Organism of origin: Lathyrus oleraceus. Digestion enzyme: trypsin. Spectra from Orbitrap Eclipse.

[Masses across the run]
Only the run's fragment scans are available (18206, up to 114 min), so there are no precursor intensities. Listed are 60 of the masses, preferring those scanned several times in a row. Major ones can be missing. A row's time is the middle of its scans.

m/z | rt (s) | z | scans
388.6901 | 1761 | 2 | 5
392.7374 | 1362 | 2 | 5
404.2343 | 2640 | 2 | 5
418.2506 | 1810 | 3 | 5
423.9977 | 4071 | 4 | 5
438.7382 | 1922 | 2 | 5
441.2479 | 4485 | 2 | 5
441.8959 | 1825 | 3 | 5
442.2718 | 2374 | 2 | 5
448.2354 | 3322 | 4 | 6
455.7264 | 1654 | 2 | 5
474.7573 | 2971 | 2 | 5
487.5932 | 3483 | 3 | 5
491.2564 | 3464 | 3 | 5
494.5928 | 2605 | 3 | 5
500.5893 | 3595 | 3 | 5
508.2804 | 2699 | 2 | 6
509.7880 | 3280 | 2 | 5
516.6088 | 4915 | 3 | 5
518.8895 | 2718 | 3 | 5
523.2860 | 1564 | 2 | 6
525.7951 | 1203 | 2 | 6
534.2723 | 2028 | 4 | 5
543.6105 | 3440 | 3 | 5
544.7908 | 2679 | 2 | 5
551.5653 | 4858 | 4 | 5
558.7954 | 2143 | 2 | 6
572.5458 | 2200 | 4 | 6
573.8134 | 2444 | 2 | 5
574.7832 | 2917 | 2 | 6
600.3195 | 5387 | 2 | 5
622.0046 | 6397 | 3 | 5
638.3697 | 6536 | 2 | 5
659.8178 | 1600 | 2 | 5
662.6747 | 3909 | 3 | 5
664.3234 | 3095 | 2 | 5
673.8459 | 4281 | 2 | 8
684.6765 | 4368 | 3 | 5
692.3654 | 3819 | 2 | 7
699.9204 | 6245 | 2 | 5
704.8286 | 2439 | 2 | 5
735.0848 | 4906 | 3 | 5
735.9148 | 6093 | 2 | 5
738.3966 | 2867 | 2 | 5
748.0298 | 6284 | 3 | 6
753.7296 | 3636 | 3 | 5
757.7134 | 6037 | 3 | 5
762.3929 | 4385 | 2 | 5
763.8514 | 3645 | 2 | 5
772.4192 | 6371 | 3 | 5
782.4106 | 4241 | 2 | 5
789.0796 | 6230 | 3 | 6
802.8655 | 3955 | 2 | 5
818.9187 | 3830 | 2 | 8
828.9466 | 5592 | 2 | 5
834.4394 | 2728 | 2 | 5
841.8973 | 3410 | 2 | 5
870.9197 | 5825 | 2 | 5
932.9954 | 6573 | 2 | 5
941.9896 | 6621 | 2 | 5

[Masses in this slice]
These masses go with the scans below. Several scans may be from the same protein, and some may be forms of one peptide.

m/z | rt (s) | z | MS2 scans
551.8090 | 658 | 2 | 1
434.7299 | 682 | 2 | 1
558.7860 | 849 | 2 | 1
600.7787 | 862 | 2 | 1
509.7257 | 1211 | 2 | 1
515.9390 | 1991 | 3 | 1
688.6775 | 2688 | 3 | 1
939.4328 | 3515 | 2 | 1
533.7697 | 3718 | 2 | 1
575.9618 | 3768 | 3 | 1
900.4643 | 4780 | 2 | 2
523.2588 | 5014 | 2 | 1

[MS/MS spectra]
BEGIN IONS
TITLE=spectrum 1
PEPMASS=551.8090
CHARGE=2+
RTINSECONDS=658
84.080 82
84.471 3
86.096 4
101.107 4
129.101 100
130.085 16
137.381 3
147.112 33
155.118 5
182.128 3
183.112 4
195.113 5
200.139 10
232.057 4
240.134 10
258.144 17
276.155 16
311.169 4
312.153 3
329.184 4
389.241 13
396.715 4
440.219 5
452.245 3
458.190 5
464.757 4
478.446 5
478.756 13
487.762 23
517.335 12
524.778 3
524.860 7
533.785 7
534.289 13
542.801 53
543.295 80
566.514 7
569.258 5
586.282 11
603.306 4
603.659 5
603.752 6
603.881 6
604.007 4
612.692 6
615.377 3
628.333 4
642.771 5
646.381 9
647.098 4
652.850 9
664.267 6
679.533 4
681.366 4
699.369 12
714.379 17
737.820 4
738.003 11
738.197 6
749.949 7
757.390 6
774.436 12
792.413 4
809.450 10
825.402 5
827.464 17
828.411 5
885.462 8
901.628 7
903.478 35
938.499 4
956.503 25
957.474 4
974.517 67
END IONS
Interpretation: KAEQEKLEK
Probability: 99%
From: F1F0-ATPase inhibitor protein (KIW84_074404, A0A9D4ZWU1)
Ion assignments:
84.080	K-17 immonium
86.096	L/I immonium
101.107	a1
129.101	y1-18
130.085	y1-17
147.112	y1
182.128	b2-18
183.112	b2-17
200.139	b2
258.144	y2-18
276.155	y2
311.169	b3-18
312.153	b3-17
329.184	b3
389.241	y3
440.219	b4-17
452.245	y7(2+)
458.190	internal-AEQE
478.756	b8(2+)
487.762	y8(2+)
517.335	y4
542.801	precursor-18(2+)
543.295	precursor-17(2+)
569.258	b5-17
586.282	b5
646.381	y5
714.379	b6
774.436	y6
809.450	b7-18
827.464	b7
885.462	y7-18
903.478	y7
938.499	b8-18
956.503	b8
957.474	y8-17
974.517	y8

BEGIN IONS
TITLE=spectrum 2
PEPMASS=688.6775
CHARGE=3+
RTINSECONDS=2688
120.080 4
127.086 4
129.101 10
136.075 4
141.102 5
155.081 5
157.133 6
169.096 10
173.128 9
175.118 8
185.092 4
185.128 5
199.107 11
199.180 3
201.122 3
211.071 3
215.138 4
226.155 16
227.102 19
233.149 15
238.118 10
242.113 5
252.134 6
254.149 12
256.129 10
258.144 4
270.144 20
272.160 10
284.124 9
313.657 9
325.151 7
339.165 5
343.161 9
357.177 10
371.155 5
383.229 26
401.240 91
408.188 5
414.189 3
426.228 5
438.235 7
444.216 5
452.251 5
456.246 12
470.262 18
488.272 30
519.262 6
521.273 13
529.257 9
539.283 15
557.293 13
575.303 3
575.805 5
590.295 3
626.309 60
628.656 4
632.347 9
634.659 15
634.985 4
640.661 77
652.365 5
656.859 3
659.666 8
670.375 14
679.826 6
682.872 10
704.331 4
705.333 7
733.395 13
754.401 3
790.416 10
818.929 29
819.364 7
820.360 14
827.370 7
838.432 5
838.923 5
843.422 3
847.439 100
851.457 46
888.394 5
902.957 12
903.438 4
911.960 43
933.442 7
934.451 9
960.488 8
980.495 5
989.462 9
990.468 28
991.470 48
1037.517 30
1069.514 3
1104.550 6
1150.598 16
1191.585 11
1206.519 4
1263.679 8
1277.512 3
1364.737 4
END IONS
Interpretation: SGPEGGNTTLLGEPKPPPC[+57.0215]R
Probability: 99%
From: THIF-type NAD/FAD binding fold domain-containing protein (KIW84_053544, A0A9D4WT99)
Ion assignments:
175.118	y1
242.113	b3
284.124	internal-GPE
313.657	y5(2+)
343.161	a4
371.155	b4
414.189	y3-18
426.228	y7(2+)
452.251	internal-EPKP
519.262	y9(2+)
529.257	y4
575.805	y10(2+)
626.309	y5
632.347	y11(2+)
640.661	y18(3+)
659.666	y19(3+)
682.872	y12(2+)
733.395	y13(2+)
754.401	y6
790.416	y14(2+)
818.929	y15(2+)
838.432	y16-18(2+)
838.923	y16-17(2+)
847.439	y16(2+)
851.457	y7
902.957	y17-18(2+)
903.438	y17-17(2+)
911.960	y17(2+)
960.488	y18(2+)
980.495	y8
1037.517	y9
1150.598	y10
1263.679	y11
1364.737	y12
Looks chimeric with: LASIGLDNTEANR (2+), giving b2 185.128, b3 272.160, b7 670.375, y6 704.331, y7 819.364, y9 989.462

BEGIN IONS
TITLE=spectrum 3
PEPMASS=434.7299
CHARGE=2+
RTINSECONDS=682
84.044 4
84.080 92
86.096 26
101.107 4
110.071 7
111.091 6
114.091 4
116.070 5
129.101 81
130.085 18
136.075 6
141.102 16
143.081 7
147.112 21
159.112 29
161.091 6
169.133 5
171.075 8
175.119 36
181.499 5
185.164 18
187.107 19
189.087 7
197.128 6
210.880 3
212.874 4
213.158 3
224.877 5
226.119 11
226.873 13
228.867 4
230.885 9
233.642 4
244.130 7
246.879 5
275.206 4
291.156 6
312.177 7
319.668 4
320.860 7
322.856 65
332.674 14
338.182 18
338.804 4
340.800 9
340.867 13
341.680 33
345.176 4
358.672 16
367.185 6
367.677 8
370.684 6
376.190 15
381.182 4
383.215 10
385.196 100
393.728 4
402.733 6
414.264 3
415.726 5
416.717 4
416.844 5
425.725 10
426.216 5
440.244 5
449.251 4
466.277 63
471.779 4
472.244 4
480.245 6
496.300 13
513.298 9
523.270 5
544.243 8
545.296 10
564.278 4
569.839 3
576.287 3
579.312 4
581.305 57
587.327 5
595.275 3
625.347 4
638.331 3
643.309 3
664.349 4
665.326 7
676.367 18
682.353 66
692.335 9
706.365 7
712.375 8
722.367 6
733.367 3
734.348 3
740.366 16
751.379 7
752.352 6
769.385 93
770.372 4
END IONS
Interpretation: VSTDKYR
Probability: 99%
From: F1F0-ATPase inhibitor protein (KIW84_074404, A0A9D4ZWU1)
Ion assignments:
84.080	K-17 immonium
101.107	K immonium
136.075	Y immonium
159.112	a2
161.091	internal-ST-28
171.075	internal-ST-18
175.119	y1
187.107	b2
189.087	internal-ST
244.130	internal-DK
291.156	y4(2+)
332.674	y5-18(2+)
338.182	y2
341.680	y5(2+)
345.176	internal-TDK
376.190	y6-18(2+)
385.196	y6(2+)
425.725	precursor-18(2+)
426.216	precursor-17(2+)
449.251	y3-17
466.277	y3
564.278	y4-17
581.305	y4
665.326	y5-17
682.353	y5
751.379	y6-18
752.352	y6-17
769.385	y6

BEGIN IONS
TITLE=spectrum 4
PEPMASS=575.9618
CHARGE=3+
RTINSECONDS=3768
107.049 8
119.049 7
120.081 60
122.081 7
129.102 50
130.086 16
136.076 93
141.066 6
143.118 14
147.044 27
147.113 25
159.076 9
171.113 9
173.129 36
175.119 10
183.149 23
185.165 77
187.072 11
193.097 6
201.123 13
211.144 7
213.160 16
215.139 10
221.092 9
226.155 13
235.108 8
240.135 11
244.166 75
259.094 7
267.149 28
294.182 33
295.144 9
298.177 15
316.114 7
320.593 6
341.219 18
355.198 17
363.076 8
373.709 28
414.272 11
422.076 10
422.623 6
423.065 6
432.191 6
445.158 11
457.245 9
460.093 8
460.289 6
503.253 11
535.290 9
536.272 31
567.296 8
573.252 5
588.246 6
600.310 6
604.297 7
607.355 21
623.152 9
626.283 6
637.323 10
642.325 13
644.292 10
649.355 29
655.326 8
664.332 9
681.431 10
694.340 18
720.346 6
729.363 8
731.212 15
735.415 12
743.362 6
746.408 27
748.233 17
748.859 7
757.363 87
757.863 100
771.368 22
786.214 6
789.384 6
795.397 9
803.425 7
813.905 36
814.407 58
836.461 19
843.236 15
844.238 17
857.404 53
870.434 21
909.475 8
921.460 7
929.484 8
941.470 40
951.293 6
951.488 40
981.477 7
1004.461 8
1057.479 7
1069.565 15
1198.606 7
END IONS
Interpretation: VLGEEEKAVENAYFK
Probability: 99%
From: F1F0-ATPase inhibitor protein (KIW84_074404, A0A9D4ZWU1)
Ion assignments:
120.081	F immonium
129.102	y1-18
130.086	y1-17
136.076	Y immonium
147.113	y1
185.165	a2
213.160	b2
294.182	y2
316.114	internal-GEE
445.158	internal-GEEE
457.245	y3
535.290	y9(2+)
642.325	y5
655.326	y11-18(2+)
664.332	y11(2+)
720.346	y12-17(2+)
757.363	y13(2+)
757.863	y13(2+) 13C
771.368	y6
813.905	y14(2+)
814.407	y14(2+) 13C
870.434	y7
941.470	y8
1069.565	y9
1198.606	b11

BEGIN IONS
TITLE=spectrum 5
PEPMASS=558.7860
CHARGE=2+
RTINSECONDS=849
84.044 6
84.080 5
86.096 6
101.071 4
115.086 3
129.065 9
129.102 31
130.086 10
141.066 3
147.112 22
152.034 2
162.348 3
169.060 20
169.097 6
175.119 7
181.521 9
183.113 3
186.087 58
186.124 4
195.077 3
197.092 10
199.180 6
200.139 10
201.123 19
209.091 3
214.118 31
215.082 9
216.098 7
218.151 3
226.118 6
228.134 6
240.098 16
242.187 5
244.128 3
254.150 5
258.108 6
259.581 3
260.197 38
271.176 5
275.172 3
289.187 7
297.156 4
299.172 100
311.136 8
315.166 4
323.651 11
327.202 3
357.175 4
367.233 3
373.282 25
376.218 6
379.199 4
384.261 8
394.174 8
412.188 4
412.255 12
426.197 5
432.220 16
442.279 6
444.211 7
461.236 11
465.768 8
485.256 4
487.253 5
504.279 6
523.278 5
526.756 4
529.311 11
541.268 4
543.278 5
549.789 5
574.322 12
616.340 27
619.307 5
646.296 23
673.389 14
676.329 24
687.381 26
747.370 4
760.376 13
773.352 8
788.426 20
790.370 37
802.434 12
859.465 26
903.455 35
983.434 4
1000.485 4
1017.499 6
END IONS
Interpretation: VNLNGDQTQK
Probability: 99%
From: peptidylprolyl isomerase (KIW84_075608, A0A9D5A039)
Ion assignments:
84.044	Q-17 immonium
84.080	K-17 immonium
86.096	L/I immonium
101.071	Q immonium
129.102	y1-18
130.086	y1-17
147.112	y1
186.124	a2
197.092	b2-17
214.118	b2
275.172	y2
327.202	b3
376.218	y3
487.253	y4-17
504.279	y4
619.307	y5
676.329	y6
773.352	y7-17
790.370	y7
903.455	y8
1017.499	y9

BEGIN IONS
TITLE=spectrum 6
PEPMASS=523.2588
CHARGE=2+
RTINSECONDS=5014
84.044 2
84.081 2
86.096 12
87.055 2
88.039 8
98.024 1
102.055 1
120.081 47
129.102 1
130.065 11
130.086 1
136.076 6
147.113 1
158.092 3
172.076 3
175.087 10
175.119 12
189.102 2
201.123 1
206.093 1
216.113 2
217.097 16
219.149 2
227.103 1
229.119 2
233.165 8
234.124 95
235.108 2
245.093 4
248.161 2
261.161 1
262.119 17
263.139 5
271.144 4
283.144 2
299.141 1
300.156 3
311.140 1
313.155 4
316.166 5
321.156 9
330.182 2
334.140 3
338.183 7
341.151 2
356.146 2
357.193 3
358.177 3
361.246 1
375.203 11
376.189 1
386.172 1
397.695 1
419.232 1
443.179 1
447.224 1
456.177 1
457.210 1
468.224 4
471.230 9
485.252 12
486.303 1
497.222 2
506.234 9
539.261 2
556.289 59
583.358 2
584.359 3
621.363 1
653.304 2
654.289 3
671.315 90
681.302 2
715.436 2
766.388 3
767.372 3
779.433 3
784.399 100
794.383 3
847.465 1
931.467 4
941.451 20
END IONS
Interpretation: NFLDAFYR
Probability: 99%
From: Hypoxanthine-guanine phosphoribosyltransferase (KIW84_040450, A0A9D4X5A5)
Ion assignments:
86.096	L/I immonium
87.055	a1
88.039	D immonium
120.081	F immonium
136.076	Y immonium
158.092	y1-17
175.119	y1
201.123	internal-LD-28
229.119	internal-LD
233.165	internal-FL-28
234.124	a2
245.093	b2-17
261.161	internal-FL
262.119	b2
283.144	internal-FY-28
300.156	internal-LDA
311.140	internal-FY
321.156	y2-17
334.140	internal-DAF
338.183	y2
357.193	b3-18
358.177	b3-17
375.203	b3
376.189	internal-FLD
447.224	internal-FLDA
468.224	y3-17
485.252	y3
539.261	y4-17
556.289	y4
653.304	y5-18
654.289	y5-17
671.315	y5
766.388	y6-18
767.372	y6-17
784.399	y6
931.467	y7

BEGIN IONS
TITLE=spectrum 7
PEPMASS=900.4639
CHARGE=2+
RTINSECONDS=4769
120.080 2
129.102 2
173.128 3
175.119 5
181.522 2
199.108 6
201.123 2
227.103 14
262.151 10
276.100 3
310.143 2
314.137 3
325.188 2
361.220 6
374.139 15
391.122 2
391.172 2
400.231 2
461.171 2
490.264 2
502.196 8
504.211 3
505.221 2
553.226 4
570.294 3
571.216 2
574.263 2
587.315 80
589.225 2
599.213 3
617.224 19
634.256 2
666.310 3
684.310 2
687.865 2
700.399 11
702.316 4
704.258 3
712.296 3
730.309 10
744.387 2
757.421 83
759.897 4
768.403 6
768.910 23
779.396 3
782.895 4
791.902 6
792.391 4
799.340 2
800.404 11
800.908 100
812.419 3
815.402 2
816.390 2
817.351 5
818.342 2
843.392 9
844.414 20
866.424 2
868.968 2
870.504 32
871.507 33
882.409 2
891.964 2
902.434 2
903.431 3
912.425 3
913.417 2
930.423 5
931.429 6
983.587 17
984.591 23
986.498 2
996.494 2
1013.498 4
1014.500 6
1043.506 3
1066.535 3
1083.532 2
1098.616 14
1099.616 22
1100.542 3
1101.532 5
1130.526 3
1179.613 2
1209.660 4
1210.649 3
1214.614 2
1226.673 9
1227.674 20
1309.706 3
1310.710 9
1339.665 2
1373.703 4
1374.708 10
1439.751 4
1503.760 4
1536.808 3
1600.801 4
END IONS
Interpretation: ISPEM[+15.9949]QDLIGLPEVSR
Probability: 99%
From: DM2 domain-containing protein (KIW84_046496, A0A9D5AYQ2)
Ion assignments:
173.128	a2
175.119	y1
199.108	internal-PE-28
201.123	b2
227.103	internal-PE
262.151	y2
276.100	internal-M[+15.9949]Q
314.137	internal-SPE
361.220	y3
374.139	internal-PEM[+15.9949]
461.171	internal-SPEM[+15.9949]
490.264	y4
502.196	internal-PEM[+15.9949]Q
504.211	internal-M[+15.9949]QDL
570.294	y5-17
587.315	y5
617.224	internal-PEM[+15.9949]QD
684.310	b6-18
700.399	y6
702.316	b6
730.309	internal-PEM[+15.9949]QDL
757.421	y7
768.403	y14-64(2+)
791.902	y14-17(2+)
800.404	y14(2+)
866.424	b8-64
870.504	y8
871.507	y8 13C
902.434	a8
912.425	b8-18
930.423	b8
931.429	b8 13C
983.587	y9
1043.506	b9
1098.616	y10
1100.542	b10
1209.660	y11-17
1226.673	y11
1309.706	y12-64
1373.703	y12

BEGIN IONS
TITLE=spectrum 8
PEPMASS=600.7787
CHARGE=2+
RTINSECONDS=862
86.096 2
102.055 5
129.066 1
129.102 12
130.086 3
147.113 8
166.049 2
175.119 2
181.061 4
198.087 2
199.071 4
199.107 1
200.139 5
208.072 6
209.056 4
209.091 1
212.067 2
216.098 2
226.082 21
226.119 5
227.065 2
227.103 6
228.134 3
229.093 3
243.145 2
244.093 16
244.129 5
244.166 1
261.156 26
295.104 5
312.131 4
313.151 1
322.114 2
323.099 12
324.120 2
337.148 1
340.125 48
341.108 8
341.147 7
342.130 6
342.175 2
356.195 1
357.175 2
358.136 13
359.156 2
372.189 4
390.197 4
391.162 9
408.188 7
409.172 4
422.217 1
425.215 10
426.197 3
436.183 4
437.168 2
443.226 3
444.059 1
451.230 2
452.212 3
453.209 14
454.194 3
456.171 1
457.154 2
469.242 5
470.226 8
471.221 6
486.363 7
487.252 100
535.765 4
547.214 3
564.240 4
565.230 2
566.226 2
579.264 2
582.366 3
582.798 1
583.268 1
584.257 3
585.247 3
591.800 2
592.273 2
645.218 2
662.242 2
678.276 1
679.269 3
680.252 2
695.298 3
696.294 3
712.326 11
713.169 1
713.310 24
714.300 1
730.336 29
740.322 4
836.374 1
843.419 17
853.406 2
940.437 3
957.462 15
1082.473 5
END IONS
Interpretation: ENNLQDPENK
Probability: 99%
From: DM2 domain-containing protein (KIW84_046496, A0A9D5AYQ2)
Ion assignments:
86.096	L/I immonium
102.055	a1
129.102	y1-18
130.086	y1-17
147.113	y1
199.107	internal-PE-28
200.139	internal-NL-28
209.091	internal-PE-18
216.098	a2
226.082	b2-18
227.065	b2-17
227.103	internal-PE
228.134	internal-NL
229.093	internal-NN
243.145	y2-18
244.093	b2
244.129	y2-17
261.156	y2
324.120	internal-DPE-18
340.125	b3-18
341.108	b3-17
341.147	internal-QDP
342.130	internal-DPE
342.175	internal-NNL
356.195	internal-NLQ
357.175	internal-LQD
358.136	b3
372.189	y3-18
390.197	y3
422.217	y7(2+)
443.226	a4
453.209	b4-18
454.194	b4-17
456.171	internal-DPEN
469.242	y4-18
470.226	y4-17
471.221	b4
487.252	y4
585.247	y5-17
696.294	b6-18
712.326	y6-18
713.310	y6-17
714.300	b6
730.336	y6
843.419	y7
940.437	y8-17
957.462	y8

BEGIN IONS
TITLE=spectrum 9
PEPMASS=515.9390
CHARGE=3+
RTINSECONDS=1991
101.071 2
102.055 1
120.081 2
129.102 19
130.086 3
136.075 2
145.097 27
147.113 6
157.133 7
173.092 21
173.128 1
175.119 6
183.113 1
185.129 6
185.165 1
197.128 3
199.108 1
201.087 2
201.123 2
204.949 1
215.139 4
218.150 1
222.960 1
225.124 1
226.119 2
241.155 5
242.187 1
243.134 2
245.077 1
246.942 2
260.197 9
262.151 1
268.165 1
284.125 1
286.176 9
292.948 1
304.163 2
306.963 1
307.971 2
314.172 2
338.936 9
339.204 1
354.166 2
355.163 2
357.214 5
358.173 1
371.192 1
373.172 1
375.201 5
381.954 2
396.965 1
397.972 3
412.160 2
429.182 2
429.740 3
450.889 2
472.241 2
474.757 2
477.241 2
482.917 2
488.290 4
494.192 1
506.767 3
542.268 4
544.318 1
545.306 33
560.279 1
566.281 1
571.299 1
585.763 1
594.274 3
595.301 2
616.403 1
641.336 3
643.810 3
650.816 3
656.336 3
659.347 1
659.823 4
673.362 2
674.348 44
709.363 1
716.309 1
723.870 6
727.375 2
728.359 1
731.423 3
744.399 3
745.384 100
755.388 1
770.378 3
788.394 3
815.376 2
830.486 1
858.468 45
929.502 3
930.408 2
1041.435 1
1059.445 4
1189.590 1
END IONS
Interpretation: VKEDDEVDKLDIK
Probability: 90%
From: CCHC-type domain-containing protein (KIW84_043917, A0A9D5APQ1)
Ion assignments:
102.055	E immonium
129.102	y1-18
130.086	y1-17
147.113	y1
242.187	y2-18
260.197	y2
339.204	b3-18
357.214	b3
472.241	b4
482.917	y12(3+)
595.301	y10(2+)
616.403	y5
643.810	b11(2+)
650.816	y11-18(2+)
659.823	y11(2+)
716.309	b6
723.870	y12(2+)
731.423	y6
815.376	b7
930.408	b8
1189.590	y10

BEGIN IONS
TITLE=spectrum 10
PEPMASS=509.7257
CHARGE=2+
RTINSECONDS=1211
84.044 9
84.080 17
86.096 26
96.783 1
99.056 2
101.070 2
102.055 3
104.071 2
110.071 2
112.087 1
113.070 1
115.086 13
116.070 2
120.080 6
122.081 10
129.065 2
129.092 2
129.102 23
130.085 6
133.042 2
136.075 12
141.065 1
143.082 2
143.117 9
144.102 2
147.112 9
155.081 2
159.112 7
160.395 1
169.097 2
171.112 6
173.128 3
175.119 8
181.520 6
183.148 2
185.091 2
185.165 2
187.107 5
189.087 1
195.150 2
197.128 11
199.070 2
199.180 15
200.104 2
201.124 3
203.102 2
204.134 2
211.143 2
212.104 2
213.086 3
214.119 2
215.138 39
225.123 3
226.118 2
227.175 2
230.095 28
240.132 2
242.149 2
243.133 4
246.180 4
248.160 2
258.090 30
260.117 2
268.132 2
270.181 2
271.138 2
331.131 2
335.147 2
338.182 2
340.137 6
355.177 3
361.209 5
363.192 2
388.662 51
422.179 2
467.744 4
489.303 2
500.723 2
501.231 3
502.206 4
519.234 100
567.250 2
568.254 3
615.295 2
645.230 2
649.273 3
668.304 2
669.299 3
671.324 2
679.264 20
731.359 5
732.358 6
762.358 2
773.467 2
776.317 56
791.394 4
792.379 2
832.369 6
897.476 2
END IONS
Interpretation: ELPC[+57.0215]PSC[+57.0215]R
Probability: 99%
From: CCHC-type domain-containing protein (KIW84_043917, A0A9D5APQ1)
Ion assignments:
84.044	E-18 immonium
86.096	L/I immonium
102.055	a1
112.087	R-17 immonium
133.042	C(cam) immonium
175.119	y1
183.148	internal-LP-28
185.091	internal-PS
211.143	internal-LP
215.138	a2
225.123	b2-18
230.095	internal-PC[+57.0215]-28
243.133	b2
258.090	internal-PC[+57.0215]
260.117	y4(2+)
331.131	y5-18(2+)
335.147	y2
340.137	y5(2+)
388.662	y6(2+)
422.179	y3
500.723	precursor-18(2+)
502.206	y4-17
519.234	y4
679.264	y5
776.317	y6

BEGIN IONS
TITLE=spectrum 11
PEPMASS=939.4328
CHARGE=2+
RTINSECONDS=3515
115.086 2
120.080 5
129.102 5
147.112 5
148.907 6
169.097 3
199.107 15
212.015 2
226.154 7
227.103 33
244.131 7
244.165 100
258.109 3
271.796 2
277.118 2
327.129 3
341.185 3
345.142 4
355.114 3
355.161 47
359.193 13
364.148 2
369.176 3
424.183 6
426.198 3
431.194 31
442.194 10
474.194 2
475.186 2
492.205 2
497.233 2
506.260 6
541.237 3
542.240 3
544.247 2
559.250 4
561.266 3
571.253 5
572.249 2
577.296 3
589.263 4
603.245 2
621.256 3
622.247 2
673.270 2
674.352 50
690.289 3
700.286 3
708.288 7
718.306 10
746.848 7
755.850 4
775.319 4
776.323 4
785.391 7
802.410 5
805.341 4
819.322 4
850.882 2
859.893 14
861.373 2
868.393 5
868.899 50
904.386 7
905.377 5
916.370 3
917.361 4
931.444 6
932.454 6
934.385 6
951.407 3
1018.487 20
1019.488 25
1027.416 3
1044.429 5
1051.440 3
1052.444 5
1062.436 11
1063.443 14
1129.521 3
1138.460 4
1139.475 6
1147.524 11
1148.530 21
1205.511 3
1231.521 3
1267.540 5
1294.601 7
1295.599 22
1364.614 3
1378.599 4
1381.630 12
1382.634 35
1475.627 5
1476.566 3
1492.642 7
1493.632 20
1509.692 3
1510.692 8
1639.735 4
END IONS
Interpretation: AAPEQSFESEQPAFDPK
Probability: 99%
From: Hypoxanthine-guanine phosphoribosyltransferase (KIW84_040450, A0A9D4X5A5)
Ion assignments:
115.086	a2
120.080	F immonium
129.102	y1-18
147.112	y1
226.154	y2-18
244.165	y2
327.129	internal-EQS-18
341.185	y3-18
345.142	internal-EQS
355.161	internal-PEQ
359.193	y3
364.148	internal-SFE
369.176	b4
426.198	internal-APEQ
431.194	internal-PAFD
442.194	internal-PEQS
492.205	internal-EQSF
497.233	b5
506.260	y4
577.296	y5
589.263	internal-PEQSF
674.352	y6
718.306	internal-PEQSFE
785.391	y7-17
802.410	y7
868.393	y15(2+)
931.444	y8
932.454	y8 13C
1018.487	y9
1019.488	y9 13C
1129.521	y10-18
1147.524	y10
1294.601	y11
1364.614	y12-17
1381.630	y12
1492.642	y13-17
1509.692	y13

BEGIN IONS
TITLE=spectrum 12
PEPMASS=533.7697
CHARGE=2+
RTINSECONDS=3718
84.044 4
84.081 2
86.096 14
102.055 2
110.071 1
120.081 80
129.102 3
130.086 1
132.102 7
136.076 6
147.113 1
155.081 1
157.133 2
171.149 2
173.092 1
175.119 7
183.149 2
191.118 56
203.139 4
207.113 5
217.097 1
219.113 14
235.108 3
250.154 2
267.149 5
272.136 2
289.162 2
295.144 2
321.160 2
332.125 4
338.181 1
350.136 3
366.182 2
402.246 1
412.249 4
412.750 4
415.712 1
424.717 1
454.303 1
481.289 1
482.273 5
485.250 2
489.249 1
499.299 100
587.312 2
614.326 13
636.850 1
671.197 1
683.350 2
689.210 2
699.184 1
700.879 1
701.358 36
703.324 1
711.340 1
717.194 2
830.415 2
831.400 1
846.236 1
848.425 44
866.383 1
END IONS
Interpretation: AFFSDPINR
Probability: 99%
From: CCHC-type domain-containing protein (KIW84_043917, A0A9D5APQ1)
Ion assignments:
86.096	L/I immonium
120.081	F immonium
175.119	y1
191.118	a2
207.113	internal-FS-28
217.097	internal-FS-18
219.113	b2
235.108	internal-FS
250.154	y4(2+)
267.149	internal-FF-28
272.136	y2-17
289.162	y2
295.144	internal-FF
332.125	internal-FSD-18
350.136	internal-FSD
366.182	b3
402.246	y3
415.712	y7-18(2+)
424.717	y7(2+)
481.289	y4-18
482.273	y4-17
489.249	y8-18(2+)
499.299	y4
614.326	y5
683.350	y6-18
701.358	y6
830.415	y7-18
831.400	y7-17
848.425	y7

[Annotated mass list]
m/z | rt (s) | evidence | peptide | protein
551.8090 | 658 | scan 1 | KAEQEKLEK | F1F0-ATPase inhibitor protein (A0A9D4ZWU1)
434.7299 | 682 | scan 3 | VSTDKYR | F1F0-ATPase inhibitor protein (A0A9D4ZWU1)
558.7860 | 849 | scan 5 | VNLNGDQTQK | peptidylprolyl isomerase (A0A9D5A039)
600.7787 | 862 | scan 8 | ENNLQDPENK | DM2 domain-containing protein (A0A9D5AYQ2)
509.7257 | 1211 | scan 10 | ELPC[+57.0215]PSC[+57.0215]R | CCHC-type domain-containing protein (A0A9D5APQ1)
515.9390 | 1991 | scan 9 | VKEDDEVDKLDIK | CCHC-type domain-containing protein (A0A9D5APQ1)
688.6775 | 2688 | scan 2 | SGPEGGNTTLLGEPKPPPC[+57.0215]R | THIF-type NAD/FAD binding fold domain-containing protein (A0A9D4WT99)
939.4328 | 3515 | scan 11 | AAPEQSFESEQPAFDPK | Hypoxanthine-guanine phosphoribosyltransferase (A0A9D4X5A5)
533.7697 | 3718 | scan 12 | AFFSDPINR | CCHC-type domain-containing protein (A0A9D5APQ1)
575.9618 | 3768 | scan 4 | VLGEEEKAVENAYFK | F1F0-ATPase inhibitor protein (A0A9D4ZWU1)
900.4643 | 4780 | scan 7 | ISPEM[+15.9949]QDLIGLPEVSR | DM2 domain-containing protein (A0A9D5AYQ2)
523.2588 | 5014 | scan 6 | NFLDAFYR | Hypoxanthine-guanine phosphoribosyltransferase (A0A9D4X5A5)

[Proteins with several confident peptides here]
- Scans 1, 3 and 4: 3 peptides of F1F0-ATPase inhibitor protein (KIW84_074404, A0A9D4ZWU1). These scans cover residues 22-45 and 83-89 of its 119 residues.
- Scans 6 and 11: 2 peptides of Hypoxanthine-guanine phosphoribosyltransferase (KIW84_040450, A0A9D4X5A5). These scans cover residues 86-110 of its 401 residues.
- Scans 7 and 8: 2 peptides of DM2 domain-containing protein (KIW84_046496, A0A9D5AYQ2). These scans cover residues 65-80 and 93-102 of its 136 residues.
- Scans 9, 10 and 12: 3 peptides of CCHC-type domain-containing protein (KIW84_043917, A0A9D5APQ1). These scans cover residues 99-106, 166-178 and 254-262 of its 392 residues.